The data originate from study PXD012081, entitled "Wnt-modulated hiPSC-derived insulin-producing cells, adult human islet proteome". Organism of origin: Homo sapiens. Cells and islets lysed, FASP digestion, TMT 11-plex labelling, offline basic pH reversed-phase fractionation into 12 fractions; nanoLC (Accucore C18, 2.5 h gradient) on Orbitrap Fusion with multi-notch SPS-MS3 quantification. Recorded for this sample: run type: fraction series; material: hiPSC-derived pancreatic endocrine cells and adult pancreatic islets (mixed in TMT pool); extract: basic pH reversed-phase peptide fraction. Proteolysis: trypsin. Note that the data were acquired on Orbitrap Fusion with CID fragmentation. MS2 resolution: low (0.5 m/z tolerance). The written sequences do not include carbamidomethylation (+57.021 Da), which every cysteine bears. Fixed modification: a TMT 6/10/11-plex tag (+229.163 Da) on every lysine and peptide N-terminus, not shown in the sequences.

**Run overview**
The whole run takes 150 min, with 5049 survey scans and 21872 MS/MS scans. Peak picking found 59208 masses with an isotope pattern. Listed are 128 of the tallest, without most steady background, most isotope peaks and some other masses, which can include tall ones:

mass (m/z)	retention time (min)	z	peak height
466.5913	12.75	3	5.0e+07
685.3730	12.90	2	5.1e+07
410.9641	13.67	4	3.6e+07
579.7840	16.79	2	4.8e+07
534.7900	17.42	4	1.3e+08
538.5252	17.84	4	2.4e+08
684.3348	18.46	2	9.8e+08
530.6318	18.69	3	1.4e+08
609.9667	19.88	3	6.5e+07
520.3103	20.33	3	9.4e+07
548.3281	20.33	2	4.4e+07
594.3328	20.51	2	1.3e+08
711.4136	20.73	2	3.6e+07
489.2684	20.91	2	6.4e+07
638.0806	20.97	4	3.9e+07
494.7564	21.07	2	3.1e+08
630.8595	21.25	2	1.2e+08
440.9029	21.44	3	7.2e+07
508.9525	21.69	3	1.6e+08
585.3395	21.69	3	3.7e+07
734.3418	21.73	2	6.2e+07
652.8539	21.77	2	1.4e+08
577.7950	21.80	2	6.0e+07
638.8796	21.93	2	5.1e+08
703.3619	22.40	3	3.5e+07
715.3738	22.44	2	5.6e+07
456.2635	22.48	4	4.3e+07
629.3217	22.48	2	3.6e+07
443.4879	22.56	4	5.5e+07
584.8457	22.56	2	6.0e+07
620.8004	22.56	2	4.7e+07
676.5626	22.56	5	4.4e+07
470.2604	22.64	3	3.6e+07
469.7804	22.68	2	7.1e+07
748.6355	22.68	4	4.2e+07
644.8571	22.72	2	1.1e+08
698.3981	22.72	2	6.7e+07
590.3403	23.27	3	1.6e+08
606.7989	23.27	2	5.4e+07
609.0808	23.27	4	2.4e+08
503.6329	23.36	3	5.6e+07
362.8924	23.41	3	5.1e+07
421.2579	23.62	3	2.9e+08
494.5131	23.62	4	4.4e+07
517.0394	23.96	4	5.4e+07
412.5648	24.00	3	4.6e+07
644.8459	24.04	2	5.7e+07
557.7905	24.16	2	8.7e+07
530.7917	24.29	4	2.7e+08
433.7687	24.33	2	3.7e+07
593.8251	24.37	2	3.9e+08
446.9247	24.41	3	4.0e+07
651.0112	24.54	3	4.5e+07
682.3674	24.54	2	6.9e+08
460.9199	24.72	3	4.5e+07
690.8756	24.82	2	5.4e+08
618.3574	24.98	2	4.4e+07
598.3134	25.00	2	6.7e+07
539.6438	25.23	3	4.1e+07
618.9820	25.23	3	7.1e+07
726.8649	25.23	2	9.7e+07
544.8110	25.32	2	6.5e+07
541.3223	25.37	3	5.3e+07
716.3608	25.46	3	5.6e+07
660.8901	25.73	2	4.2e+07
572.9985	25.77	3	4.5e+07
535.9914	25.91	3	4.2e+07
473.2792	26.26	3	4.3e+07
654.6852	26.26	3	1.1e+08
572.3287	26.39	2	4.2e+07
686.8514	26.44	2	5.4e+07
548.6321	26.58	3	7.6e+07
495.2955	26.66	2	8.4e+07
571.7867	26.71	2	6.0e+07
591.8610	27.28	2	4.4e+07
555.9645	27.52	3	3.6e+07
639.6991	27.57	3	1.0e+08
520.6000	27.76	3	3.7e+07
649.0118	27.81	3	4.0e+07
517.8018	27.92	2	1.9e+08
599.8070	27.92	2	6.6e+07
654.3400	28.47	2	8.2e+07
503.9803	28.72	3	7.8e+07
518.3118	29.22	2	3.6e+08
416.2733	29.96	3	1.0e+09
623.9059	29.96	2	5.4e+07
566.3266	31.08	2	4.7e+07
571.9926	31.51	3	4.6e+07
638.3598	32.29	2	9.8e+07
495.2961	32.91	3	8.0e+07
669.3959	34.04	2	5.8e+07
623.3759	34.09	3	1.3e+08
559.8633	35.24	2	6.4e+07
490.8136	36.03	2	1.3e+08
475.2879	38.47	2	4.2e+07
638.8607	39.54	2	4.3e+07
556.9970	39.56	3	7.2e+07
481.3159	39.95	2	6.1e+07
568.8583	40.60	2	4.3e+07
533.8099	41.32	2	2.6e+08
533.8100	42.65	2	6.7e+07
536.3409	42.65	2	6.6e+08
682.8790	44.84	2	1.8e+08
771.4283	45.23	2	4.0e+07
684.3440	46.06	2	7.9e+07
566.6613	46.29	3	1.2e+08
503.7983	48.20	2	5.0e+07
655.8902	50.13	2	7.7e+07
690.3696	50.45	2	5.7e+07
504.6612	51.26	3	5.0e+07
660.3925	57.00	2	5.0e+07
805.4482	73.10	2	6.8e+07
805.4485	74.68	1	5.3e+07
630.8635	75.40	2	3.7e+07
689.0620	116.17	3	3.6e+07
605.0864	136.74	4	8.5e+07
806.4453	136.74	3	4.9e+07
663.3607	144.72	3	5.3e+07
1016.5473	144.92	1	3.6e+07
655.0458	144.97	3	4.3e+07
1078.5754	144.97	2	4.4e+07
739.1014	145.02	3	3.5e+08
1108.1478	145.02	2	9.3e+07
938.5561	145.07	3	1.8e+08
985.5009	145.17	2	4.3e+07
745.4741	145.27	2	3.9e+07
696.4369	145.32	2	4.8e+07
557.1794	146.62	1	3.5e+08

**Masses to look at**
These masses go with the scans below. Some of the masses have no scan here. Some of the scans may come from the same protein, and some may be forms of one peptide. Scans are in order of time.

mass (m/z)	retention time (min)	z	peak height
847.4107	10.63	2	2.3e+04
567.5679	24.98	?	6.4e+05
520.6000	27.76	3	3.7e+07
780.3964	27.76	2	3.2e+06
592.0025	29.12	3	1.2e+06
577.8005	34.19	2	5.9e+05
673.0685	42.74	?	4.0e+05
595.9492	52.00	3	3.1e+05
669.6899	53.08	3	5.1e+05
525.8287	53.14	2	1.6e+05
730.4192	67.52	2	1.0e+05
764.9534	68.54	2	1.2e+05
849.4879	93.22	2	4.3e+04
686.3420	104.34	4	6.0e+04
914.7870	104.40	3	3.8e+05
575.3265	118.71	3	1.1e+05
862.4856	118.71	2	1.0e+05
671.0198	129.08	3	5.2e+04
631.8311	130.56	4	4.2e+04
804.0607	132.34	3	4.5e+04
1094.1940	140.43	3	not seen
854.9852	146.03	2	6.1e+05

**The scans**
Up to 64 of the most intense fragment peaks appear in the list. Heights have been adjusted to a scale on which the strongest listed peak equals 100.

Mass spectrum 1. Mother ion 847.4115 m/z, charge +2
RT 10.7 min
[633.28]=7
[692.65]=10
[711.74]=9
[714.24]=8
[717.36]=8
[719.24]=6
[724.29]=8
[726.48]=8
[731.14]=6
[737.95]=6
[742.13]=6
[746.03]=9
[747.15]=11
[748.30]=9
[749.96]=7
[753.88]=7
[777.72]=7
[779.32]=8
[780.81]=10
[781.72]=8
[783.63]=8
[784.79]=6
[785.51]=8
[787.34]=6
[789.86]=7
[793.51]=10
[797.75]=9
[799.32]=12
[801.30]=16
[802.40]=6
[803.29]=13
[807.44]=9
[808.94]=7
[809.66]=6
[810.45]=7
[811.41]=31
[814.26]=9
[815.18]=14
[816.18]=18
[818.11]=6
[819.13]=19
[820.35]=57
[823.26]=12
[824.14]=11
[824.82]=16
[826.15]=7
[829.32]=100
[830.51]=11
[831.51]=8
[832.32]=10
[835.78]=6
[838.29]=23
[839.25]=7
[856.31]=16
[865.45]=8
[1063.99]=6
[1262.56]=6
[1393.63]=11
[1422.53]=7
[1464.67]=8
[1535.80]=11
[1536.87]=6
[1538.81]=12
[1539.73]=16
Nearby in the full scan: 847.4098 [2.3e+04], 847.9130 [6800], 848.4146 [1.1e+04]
Labelled peaks: b(5) = 633.28, y(7) = 747.15, precursor-H2O++ = 838.29, b(12) = 1262.56, y(14) = 1393.63, b(13) = 1422.53
Possible peptides:
  ASGSTLNSGSGNCPR, 90%
Protein: DDB1- and CUL4-associated factor 5 (DCAF5, Q96JK2)

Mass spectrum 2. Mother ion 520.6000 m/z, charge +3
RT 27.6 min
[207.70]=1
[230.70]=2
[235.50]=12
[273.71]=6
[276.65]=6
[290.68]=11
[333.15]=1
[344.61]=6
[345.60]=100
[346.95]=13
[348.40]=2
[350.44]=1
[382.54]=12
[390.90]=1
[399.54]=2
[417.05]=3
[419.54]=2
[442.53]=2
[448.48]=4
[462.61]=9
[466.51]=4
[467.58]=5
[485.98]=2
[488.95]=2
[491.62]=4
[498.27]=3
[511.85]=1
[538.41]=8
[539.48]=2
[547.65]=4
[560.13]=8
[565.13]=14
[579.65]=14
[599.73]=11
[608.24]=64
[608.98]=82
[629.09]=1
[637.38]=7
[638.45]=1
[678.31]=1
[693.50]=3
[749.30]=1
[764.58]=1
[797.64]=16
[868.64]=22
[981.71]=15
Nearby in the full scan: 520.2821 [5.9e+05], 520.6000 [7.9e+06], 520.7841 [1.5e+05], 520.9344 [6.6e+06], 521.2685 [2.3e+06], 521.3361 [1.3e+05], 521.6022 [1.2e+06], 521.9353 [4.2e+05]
Labelled peaks: b(1) = 345.60, b(4)++ = 346.95, b(5)++ = 382.54, y(6)++ = 399.54, b(2) = 442.53, b(6)++ = 462.61, y(3) = 467.58, y(8)++ = 491.62, y(4) = 538.41, y(4) 13C = 539.48, b(8)++ = 547.65, y(9)++ = 560.13, b(3) = 579.65, y(10)-H2O++ = 599.73, y(10)++ = 608.24, y(5) = 637.38, y(5) 13C = 638.45, b(10)++ = 693.50, y(6) = 797.64, y(7) = 868.64, y(8) = 981.71
Possible peptides:
  DPHLACVAYER, 99%
Protein: Clathrin heavy chain 1 (CLTC, Q00610) (or a close relative)

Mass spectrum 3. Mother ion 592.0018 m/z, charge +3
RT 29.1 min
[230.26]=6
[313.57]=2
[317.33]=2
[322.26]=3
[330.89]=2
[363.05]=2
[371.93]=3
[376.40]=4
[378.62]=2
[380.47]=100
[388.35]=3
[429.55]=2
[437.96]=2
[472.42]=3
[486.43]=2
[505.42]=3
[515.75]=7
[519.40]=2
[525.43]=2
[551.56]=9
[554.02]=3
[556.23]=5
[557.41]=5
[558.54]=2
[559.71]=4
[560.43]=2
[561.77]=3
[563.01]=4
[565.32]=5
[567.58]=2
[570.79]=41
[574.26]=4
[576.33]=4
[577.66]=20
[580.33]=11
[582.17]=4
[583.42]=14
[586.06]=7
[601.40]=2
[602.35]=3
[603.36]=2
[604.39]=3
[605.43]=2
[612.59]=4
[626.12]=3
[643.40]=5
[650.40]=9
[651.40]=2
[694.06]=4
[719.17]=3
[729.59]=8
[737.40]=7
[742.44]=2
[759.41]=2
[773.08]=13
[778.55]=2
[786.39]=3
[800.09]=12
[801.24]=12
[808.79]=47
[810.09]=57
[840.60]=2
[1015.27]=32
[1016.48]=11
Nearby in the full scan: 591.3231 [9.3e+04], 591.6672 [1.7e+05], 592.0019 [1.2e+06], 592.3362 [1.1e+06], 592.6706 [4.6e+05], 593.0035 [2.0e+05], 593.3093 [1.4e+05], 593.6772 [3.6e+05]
Labelled peaks: y(4)++ = 380.47, b(2) = 388.35, y(5)++ = 437.96, b(3) = 551.56, y(7)++ = 563.01, y(3)-NH3 = 643.40, b(4) = 650.40, b(4) 13C = 651.40, y(9)++ = 694.06, y(10)++ = 729.59, b(5) = 737.40, y(4)-NH3 = 742.44, b(7) = 1015.27
Possible peptides:
  SAYVSYDVQKR, 99%
Protein: Transmembrane protein 106B (TMEM106B, Q9NUM4)

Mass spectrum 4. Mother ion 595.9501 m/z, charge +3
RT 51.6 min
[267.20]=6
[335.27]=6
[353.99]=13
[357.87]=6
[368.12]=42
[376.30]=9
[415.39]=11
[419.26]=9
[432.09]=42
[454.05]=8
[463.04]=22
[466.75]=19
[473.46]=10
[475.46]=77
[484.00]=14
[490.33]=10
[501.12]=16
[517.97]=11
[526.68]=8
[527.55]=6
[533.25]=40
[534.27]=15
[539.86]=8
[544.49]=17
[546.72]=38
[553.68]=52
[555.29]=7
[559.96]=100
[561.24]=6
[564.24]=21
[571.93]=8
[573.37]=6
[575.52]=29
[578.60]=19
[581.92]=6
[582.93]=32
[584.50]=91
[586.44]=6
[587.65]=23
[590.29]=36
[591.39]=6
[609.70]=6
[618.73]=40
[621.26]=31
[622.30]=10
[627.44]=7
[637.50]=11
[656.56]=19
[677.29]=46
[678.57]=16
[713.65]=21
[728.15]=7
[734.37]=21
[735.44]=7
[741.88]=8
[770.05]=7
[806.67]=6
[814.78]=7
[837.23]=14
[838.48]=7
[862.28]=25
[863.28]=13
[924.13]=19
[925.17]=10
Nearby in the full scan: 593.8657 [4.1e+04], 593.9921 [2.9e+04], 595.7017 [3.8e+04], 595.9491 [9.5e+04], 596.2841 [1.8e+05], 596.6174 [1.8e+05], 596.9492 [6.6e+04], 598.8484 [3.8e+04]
Labelled peaks: y(4)++ = 267.20, y(7)++ = 419.26, b(6)++ = 475.46, b(2) = 490.33, y(9)++ = 526.68, y(4) = 533.25, y(4) 13C = 534.27, b(7)++ = 555.29, b(3) = 621.26, b(3) 13C = 622.30, b(9)++ = 627.44, y(6) = 677.29, b(4) = 734.37, b(4) 13C = 735.44, y(7) = 837.23, b(5) = 862.28, b(5) 13C = 863.28
Possible peptides:
  LM(ox)MLQSCSGPTCR, 70%
  LMM(ox)LQSCSGPTCR, 30%
Positional isomers that this scan does not fully resolve.
Protein: N-acetylglucosamine-6-sulfatase (GNS, P15586)

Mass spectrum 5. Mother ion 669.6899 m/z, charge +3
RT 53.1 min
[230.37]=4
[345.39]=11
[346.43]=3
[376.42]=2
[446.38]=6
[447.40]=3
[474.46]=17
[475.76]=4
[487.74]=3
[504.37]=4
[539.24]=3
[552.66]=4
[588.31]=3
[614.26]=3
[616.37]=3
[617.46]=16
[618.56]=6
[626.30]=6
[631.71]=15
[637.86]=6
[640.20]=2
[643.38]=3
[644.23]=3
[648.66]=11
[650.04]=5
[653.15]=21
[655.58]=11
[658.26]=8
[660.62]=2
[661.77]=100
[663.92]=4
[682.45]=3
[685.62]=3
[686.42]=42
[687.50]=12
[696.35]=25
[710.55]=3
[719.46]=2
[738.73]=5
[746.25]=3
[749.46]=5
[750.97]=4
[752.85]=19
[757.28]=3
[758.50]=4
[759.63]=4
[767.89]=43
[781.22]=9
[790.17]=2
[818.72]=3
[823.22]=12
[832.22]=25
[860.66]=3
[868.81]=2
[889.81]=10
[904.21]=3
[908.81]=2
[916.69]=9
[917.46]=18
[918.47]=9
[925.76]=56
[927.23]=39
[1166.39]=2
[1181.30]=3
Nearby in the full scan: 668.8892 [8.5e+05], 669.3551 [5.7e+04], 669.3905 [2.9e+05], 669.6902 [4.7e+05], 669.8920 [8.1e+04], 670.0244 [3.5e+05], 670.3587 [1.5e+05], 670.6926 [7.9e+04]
Labelled peaks: b(1) = 345.39, a(2) = 446.38, b(2) = 474.46, y(5) = 504.37, y(8)++ = 552.66, y(6) = 617.46, y(6) 13C = 618.56, b(7)++ = 631.71, y(10)++ = 661.77, b(4) = 686.42, b(4) 13C = 687.50, b(8)++ = 696.35, b(9)++ = 752.85, y(12)++ = 767.89, b(10)++ = 781.22, y(13)++ = 832.22, b(13)++ = 917.46
Possible peptides:
  DEPDAFKELGTGNR, 99%
Protein: Isoform 2 of Prolyl 4-hydroxylase subunit alpha-1 (P4HA1, P13674-2) (or a close relative)

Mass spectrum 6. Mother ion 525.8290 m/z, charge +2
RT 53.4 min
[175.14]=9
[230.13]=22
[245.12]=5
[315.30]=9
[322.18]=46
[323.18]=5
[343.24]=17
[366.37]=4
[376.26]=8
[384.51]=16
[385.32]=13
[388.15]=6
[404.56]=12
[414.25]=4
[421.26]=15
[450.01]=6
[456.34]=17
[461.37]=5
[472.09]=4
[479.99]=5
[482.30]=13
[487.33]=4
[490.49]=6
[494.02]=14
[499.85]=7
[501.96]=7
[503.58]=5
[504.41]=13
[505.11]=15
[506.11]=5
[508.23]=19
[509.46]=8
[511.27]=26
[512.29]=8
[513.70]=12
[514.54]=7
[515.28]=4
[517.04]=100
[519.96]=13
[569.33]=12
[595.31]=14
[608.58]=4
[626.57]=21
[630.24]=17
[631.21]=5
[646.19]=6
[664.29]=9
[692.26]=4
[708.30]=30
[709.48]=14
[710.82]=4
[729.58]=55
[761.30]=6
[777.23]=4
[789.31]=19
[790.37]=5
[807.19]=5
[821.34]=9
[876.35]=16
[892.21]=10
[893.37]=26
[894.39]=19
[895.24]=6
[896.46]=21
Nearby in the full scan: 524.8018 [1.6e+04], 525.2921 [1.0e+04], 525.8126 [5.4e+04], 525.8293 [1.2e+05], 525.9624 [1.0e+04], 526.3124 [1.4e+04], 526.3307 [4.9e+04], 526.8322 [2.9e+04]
Labelled peaks: y(1) = 175.14, y(2)-NH3 = 245.12, a(1) = 315.30, b(1) = 343.24, b(2) = 456.34, y(4) = 482.30, precursor-H2O++ = 517.04, b(3) = 569.33, y(5) = 595.31, b(4) = 626.57, y(6) = 708.30, y(6) 13C = 709.48, b(5) = 789.31, b(5) 13C = 790.37, b(6) = 876.35
Possible peptides:
  ILIGYSR, 99%
Protein: Lethal(2) giant larvae protein homolog 1 (LLGL1, Q15334) (or a close relative)

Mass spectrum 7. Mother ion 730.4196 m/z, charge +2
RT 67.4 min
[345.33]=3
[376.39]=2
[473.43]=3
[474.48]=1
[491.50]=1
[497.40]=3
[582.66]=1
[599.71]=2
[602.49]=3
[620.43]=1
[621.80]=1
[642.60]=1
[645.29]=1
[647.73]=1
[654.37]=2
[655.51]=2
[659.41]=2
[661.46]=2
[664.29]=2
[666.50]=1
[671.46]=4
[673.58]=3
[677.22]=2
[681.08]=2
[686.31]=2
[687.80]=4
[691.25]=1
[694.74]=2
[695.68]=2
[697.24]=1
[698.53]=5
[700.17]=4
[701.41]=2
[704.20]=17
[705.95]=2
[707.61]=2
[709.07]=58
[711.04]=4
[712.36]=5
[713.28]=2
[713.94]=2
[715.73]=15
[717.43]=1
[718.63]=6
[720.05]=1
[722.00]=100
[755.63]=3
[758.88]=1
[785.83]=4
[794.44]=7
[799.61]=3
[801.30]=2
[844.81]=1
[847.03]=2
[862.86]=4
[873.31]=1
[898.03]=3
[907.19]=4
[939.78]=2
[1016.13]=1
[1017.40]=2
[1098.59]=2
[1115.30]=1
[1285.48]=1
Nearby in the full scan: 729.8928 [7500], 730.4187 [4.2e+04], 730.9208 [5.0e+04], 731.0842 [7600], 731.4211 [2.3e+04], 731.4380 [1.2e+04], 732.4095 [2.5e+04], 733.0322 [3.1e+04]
Labelled peaks: none made
Possible peptides: none found

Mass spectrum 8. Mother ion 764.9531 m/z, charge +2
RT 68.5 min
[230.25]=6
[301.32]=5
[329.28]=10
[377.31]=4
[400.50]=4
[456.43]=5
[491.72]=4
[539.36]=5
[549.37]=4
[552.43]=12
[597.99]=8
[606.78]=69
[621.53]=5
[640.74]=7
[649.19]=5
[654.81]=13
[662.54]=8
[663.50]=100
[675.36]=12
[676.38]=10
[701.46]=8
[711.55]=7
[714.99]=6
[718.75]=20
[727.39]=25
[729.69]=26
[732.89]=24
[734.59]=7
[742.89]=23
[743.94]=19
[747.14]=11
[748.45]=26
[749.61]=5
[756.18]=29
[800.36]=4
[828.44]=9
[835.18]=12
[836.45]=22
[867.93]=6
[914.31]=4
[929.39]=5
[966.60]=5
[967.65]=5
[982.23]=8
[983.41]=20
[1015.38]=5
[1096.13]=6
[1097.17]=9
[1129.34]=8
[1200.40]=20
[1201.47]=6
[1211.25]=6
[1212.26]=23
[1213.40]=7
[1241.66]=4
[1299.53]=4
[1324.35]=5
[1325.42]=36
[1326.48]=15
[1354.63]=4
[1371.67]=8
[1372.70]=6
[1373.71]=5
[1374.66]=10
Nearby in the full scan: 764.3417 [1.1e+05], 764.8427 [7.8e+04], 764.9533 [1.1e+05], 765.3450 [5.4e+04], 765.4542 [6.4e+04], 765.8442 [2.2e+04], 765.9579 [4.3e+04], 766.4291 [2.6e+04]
Labelled peaks: a(1) = 301.32, b(1) = 329.28, b(2) = 400.50, b(5)-H2O = 711.55, b(5) = 729.69, precursor-H2O++ = 756.18, b(6) = 828.44, b(7) = 929.39, b(10) = 1241.66, b(11) = 1354.63
Possible peptides:
  VANTNVTLQALR, 90%
Protein: Sal-like protein 4 (SALL4, Q9UJQ4)

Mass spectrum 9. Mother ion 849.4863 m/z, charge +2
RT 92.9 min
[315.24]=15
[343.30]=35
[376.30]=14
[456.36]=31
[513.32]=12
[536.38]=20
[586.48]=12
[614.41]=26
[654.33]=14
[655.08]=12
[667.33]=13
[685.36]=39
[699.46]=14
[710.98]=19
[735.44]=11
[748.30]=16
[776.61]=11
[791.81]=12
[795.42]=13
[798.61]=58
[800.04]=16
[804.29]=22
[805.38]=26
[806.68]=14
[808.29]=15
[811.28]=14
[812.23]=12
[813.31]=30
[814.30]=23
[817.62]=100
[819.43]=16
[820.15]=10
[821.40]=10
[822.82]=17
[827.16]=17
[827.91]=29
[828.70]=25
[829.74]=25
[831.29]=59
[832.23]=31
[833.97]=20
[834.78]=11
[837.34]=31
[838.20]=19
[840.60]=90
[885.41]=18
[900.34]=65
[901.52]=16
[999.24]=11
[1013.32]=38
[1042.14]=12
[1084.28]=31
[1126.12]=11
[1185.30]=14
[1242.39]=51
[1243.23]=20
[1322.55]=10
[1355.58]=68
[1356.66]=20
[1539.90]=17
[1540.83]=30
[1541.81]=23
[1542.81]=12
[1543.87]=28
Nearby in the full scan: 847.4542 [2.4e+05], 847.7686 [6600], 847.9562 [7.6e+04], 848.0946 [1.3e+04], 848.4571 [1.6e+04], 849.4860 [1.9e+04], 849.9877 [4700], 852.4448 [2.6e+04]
Labelled peaks: a(1) = 315.24, b(1) = 343.30, y(1) = 376.30, b(2) = 456.36, b(3) = 513.32, y(2) = 536.38, b(4) = 614.41, b(5)-H2O = 667.33, b(5) = 685.36, y(3) = 699.46, y(4)-H2O = 795.42, b(6) = 798.61, y(4) = 813.31, precursor-H2O++ = 840.60, b(7) = 885.41, y(5) = 900.34, y(5) 13C = 901.52, y(6) = 1013.32, y(7) = 1084.28, y(8) = 1185.30, y(9) = 1242.39, y(9) 13C = 1243.23, b(10) = 1322.55, y(10) = 1355.58, y(10) 13C = 1356.66
Possible peptides:
  ILGTAISNYCK, 99%
Protein: Sacsin (SACS, Q9NZJ4)

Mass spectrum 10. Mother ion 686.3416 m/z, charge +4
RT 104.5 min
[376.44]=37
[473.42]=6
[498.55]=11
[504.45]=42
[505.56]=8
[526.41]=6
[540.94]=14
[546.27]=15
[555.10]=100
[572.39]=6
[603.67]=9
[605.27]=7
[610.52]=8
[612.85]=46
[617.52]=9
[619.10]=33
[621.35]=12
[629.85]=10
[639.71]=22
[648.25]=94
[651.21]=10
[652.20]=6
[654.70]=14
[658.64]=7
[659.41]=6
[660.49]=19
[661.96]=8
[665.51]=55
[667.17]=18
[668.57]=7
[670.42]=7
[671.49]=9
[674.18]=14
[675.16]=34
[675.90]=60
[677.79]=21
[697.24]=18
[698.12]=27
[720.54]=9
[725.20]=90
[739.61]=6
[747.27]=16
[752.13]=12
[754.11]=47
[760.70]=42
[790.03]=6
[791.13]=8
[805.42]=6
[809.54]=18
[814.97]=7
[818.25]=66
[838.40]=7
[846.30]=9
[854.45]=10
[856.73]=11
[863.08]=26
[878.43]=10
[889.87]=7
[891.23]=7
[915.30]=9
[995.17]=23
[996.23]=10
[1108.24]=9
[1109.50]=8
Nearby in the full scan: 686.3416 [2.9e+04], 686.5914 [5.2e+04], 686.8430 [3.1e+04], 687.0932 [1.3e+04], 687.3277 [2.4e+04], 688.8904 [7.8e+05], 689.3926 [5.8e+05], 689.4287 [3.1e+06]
Labelled peaks: y(1) = 376.44, y(2) = 504.45, y(2) 13C = 505.56, y(6)++ = 526.41, y(7)++ or b(7)++ = 555.10, b(3)-H2O = 605.27, y(3) = 617.52, y(9)++ = 648.25, b(9)++ = 675.16, b(10)++ = 725.20, y(11)++ = 754.11, b(11)++ = 760.70, y(12)++ or b(12)++ = 818.25
Possible peptides:
  EYTEENIQLVADGCCNLQK, 99%
Protein: Monofunctional C1-tetrahydrofolate synthase, mitochondrial (MTHFD1L, Q6UB35)

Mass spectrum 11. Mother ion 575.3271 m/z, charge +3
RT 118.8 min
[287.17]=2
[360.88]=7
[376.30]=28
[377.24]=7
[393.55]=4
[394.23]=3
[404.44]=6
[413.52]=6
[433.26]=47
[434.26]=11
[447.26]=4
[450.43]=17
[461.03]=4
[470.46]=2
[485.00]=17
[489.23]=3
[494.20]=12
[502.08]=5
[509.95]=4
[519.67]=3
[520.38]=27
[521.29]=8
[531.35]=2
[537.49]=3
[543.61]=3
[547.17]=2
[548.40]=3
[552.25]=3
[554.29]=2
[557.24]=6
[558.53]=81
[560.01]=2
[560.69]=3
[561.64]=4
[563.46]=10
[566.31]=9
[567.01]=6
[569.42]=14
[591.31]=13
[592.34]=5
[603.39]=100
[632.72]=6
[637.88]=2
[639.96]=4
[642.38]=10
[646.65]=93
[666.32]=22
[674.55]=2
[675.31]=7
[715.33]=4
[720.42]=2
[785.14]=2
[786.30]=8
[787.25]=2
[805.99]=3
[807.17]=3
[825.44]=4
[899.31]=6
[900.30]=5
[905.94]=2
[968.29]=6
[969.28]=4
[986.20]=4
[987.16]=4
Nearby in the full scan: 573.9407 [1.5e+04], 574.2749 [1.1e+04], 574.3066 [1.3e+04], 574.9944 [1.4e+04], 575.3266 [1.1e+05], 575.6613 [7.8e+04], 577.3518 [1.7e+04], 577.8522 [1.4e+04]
Labelled peaks: y(1) = 376.30, y(1) 13C = 377.24, y(2) = 433.26, y(2) 13C = 434.26, b(7)++ = 450.43, b(8)-H2O++ = 485.00, b(8)++ = 494.20, y(3) = 520.38, y(3) 13C = 521.29, b(9)-H2O++ = 558.53, precursor-H2O+++ = 569.42, y(4) = 591.31, y(4) 13C = 592.34, b(11)++ = 646.65, b(12)-H2O++ or b(12)-NH3++ = 666.32, b(5) = 715.33, b(6) = 786.30, b(6) 13C = 787.25, y(6) = 825.44, b(7) = 899.31
Possible peptides:
  DIAGEAISFASGK, 99%
Protein: Serine/threonine-protein phosphatase 2A regulatory subunit B'' subunit alpha (PPP2R3A, Q06190)

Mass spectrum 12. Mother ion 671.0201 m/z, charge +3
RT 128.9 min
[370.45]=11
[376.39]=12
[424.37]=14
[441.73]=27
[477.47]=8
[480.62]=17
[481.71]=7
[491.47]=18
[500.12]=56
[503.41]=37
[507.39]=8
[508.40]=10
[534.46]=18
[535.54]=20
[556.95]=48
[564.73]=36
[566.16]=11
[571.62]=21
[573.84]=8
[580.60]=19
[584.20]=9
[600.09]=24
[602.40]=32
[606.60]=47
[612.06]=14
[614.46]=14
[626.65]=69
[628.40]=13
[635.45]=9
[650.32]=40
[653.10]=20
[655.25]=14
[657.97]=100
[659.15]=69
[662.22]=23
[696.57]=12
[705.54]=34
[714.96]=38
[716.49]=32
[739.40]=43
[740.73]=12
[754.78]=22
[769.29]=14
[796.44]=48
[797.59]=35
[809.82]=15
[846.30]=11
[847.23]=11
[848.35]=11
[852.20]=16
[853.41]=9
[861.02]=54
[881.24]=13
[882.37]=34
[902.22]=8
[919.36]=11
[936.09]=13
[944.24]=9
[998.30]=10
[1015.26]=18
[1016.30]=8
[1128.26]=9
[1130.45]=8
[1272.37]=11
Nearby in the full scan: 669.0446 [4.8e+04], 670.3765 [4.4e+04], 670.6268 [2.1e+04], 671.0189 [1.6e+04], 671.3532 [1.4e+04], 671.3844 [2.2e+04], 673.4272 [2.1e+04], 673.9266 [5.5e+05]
Labelled peaks: y(7)++ = 370.45, y(9)++ = 477.47, y(5) = 503.41, y(10)++ = 534.46, b(7)++ = 580.60, y(6) = 602.40, b(3) = 650.32, b(9)-H2O++ = 696.57, b(9)++ = 705.54, y(7) = 739.40, b(10)++ = 754.78, y(14)++ = 809.82
Possible peptides:
  YPCFFNTLHVGGTIR, 99%
Protein: Ribonuclease P/MRP protein subunit POP5 (POP5, Q969H6)

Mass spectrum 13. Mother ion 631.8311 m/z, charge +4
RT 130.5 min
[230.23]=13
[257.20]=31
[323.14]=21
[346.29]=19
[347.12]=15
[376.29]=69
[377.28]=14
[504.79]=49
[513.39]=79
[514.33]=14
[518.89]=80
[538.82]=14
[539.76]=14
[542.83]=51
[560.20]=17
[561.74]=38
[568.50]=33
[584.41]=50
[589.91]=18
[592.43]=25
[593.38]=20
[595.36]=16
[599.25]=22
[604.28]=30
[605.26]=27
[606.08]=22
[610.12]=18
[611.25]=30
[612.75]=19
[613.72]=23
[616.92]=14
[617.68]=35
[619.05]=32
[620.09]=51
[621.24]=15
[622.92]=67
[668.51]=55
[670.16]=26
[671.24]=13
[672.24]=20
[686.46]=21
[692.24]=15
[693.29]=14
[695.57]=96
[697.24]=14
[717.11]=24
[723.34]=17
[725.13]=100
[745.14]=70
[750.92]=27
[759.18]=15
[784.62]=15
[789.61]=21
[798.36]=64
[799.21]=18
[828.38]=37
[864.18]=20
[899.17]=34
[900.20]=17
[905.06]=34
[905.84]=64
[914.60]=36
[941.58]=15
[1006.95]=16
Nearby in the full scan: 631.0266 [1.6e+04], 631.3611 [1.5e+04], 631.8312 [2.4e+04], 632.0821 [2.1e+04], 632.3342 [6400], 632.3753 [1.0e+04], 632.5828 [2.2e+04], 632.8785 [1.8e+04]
Labelled peaks: y(2)++ = 257.20, y(1) = 376.29, y(1) 13C = 377.28, y(2) = 513.39, y(2) 13C = 514.33, b(7)++ = 518.89, y(7)++ = 538.82, y(12)+++ = 542.83, b(8)++ = 568.50, y(3) = 584.41, y(8)++ = 595.36, y(14)+++ = 619.05, b(10)++ = 668.51, y(10)++ = 695.57, b(11)++ = 725.13, y(11)++ = 745.14, b(12)-H2O++ = 789.61, b(12)++ = 798.36, b(13)++ = 864.18, b(14)++ = 914.60
Possible peptides:
  NPNDNDHVEAIFMTLAHK, 99%
Protein: Ras-related protein Rab-33B (RAB33B, Q9H082)

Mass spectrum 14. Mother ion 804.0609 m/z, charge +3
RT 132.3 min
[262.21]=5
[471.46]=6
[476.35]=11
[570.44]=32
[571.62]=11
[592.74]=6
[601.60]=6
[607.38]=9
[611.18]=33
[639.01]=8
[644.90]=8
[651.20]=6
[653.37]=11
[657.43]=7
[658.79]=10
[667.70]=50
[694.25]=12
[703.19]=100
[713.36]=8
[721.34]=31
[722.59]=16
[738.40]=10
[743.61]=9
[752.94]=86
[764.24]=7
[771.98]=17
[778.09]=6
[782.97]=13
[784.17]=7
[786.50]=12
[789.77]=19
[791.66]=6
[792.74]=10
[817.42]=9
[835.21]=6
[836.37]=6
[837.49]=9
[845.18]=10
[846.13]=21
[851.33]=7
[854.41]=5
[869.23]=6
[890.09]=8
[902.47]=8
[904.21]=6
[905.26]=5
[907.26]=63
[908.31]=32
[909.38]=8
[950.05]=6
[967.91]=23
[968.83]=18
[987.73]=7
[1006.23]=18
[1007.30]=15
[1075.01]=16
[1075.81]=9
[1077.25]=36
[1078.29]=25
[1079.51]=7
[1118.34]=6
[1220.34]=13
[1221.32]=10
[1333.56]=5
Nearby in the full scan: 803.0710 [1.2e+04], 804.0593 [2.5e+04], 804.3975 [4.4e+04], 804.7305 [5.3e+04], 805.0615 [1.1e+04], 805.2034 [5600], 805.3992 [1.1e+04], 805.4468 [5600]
Labelled peaks: y(2) = 262.21, y(4) = 476.35, b(3) = 570.44, b(3) 13C = 571.62, b(10)-H2O++ = 601.60, y(5) = 607.38, b(10)++ = 611.18, b(4) = 657.43, b(11)++ = 667.70, b(12)++ = 703.19, y(6) = 721.34, b(5) = 817.42, b(14)-H2O++ = 836.37, b(14)++ = 845.18, b(15)++ = 902.47, b(6) = 904.21, y(7) = 907.26, y(7) 13C = 908.31, b(16)++ = 967.91, y(8) = 1006.23, b(18)++ = 1075.01, y(9) = 1077.25, y(9) 13C = 1078.29, b(19)++ = 1118.34, b(10) = 1220.34, b(10) 13C = 1221.32, b(11) = 1333.56
Possible peptides:
  QLVSCSSDGGIAVWNMDVSR, 99%
Protein: WD repeat and FYVE domain-containing protein 1 (WDFY1, Q8IWB7)

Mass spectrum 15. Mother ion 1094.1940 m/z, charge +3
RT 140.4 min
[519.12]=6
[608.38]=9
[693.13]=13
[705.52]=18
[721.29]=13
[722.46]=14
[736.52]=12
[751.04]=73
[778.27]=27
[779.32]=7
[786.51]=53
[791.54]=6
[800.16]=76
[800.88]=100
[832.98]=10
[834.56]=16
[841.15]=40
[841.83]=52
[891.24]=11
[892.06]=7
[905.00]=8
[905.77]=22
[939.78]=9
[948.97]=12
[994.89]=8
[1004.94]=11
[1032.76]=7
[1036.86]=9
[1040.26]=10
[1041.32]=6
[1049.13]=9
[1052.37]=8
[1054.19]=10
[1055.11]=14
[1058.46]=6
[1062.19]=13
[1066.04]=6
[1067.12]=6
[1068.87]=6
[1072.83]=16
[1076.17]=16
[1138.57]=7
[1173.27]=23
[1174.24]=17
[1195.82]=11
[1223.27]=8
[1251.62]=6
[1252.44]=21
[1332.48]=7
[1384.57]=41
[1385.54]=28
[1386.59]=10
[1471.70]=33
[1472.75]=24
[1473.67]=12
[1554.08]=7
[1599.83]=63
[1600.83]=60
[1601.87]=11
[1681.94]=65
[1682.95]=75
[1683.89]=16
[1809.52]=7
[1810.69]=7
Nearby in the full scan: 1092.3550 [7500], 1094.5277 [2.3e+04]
Labelled peaks: y(4) = 519.12, b(4) = 608.38, b(5) = 721.29, b(10)++ = 722.46, y(13)++ = 736.52, b(11)++ = 751.04, y(6) = 778.27, y(6) 13C = 779.32, b(12)++ = 800.16, b(6) = 834.56, y(15)++ = 841.83, y(16)++ or y(7) = 891.24, b(14)++ = 905.77, b(15)++ = 948.97, y(9)-H2O = 1058.46, b(19)++ = 1138.57, b(20)++ = 1195.82, b(21)++ = 1252.44, b(22)++ = 1332.48, y(12) = 1384.57, y(12) 13C = 1385.54, y(13) = 1471.70, y(13) 13C = 1472.75, b(26)++ = 1554.08, b(12) = 1599.83, b(12) 13C = 1600.83, y(15) = 1681.94, y(15) 13C = 1682.95
Possible peptides:
  SPGHILCCECGVPISPNPANICVACLR, 99%
Protein: 60S ribosomal export protein NMD3 (NMD3, Q96D46)

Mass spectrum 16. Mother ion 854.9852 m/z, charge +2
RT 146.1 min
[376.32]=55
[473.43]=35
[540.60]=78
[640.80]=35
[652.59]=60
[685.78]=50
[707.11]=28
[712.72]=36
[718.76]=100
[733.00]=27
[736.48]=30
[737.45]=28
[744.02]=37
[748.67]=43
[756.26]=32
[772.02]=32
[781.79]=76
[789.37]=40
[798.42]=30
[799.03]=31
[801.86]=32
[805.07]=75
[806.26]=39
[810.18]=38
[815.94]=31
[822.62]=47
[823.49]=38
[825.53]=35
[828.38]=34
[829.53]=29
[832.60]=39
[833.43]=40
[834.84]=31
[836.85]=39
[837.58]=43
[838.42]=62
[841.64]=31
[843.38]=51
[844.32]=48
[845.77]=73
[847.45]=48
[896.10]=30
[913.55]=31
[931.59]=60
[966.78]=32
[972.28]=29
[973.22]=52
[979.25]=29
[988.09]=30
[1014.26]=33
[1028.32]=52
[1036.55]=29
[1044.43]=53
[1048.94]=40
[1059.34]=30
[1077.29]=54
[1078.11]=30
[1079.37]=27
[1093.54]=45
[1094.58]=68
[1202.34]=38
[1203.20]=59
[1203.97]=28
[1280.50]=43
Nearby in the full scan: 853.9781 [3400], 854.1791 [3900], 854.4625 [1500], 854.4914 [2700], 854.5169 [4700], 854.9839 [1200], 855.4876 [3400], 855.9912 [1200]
Labelled peaks: precursor-H2O++ = 845.77, y(6) = 847.45, y(8) = 1059.34
Possible peptides:
  VGYTPDWIFLLR, 30%
Protein: Clathrin heavy chain 1 (CLTC, Q00610) (or a close relative), if the peptide is right

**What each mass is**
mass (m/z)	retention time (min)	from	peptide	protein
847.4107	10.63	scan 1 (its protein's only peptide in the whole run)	ASGSTLNSGSGNCPR	DCAF5 (rests on one peptide)
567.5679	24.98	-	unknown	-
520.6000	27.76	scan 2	DPHLACVAYER	CLTC (or a close relative)
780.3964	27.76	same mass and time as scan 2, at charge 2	DPHLACVAYER	CLTC (or a close relative)
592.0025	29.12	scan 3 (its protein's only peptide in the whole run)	SAYVSYDVQKR	TMEM106B (rests on one peptide)
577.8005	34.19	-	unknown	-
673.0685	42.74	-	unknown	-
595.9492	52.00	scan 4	LM(ox)MLQSCSGPTCR (site uncertain)	GNS
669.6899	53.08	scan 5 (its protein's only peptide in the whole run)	DEPDAFKELGTGNR	P4HA1 (or a close relative) (rests on one peptide)
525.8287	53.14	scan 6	ILIGYSR	LLGL1 (or a close relative)
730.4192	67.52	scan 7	unknown	-
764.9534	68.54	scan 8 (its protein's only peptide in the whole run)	VANTNVTLQALR	SALL4 (rests on one peptide)
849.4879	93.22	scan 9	ILGTAISNYCK	SACS
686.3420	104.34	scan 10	EYTEENIQLVADGCCNLQK	MTHFD1L
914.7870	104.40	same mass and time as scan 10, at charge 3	EYTEENIQLVADGCCNLQK	MTHFD1L
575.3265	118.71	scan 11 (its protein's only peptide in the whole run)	DIAGEAISFASGK	PPP2R3A (rests on one peptide)
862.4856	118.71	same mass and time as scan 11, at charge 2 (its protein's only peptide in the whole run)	DIAGEAISFASGK	PPP2R3A (rests on one peptide)
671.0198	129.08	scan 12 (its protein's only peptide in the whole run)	YPCFFNTLHVGGTIR	POP5 (rests on one peptide)
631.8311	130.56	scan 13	NPNDNDHVEAIFMTLAHK	RAB33B
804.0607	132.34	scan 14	QLVSCSSDGGIAVWNMDVSR	WDFY1
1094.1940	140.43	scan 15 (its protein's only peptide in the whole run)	SPGHILCCECGVPISPNPANICVACLR	NMD3 (rests on one peptide)
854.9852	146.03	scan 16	VGYTPDWIFLLR (only a guess)	CLTC (or a close relative), if the peptide is right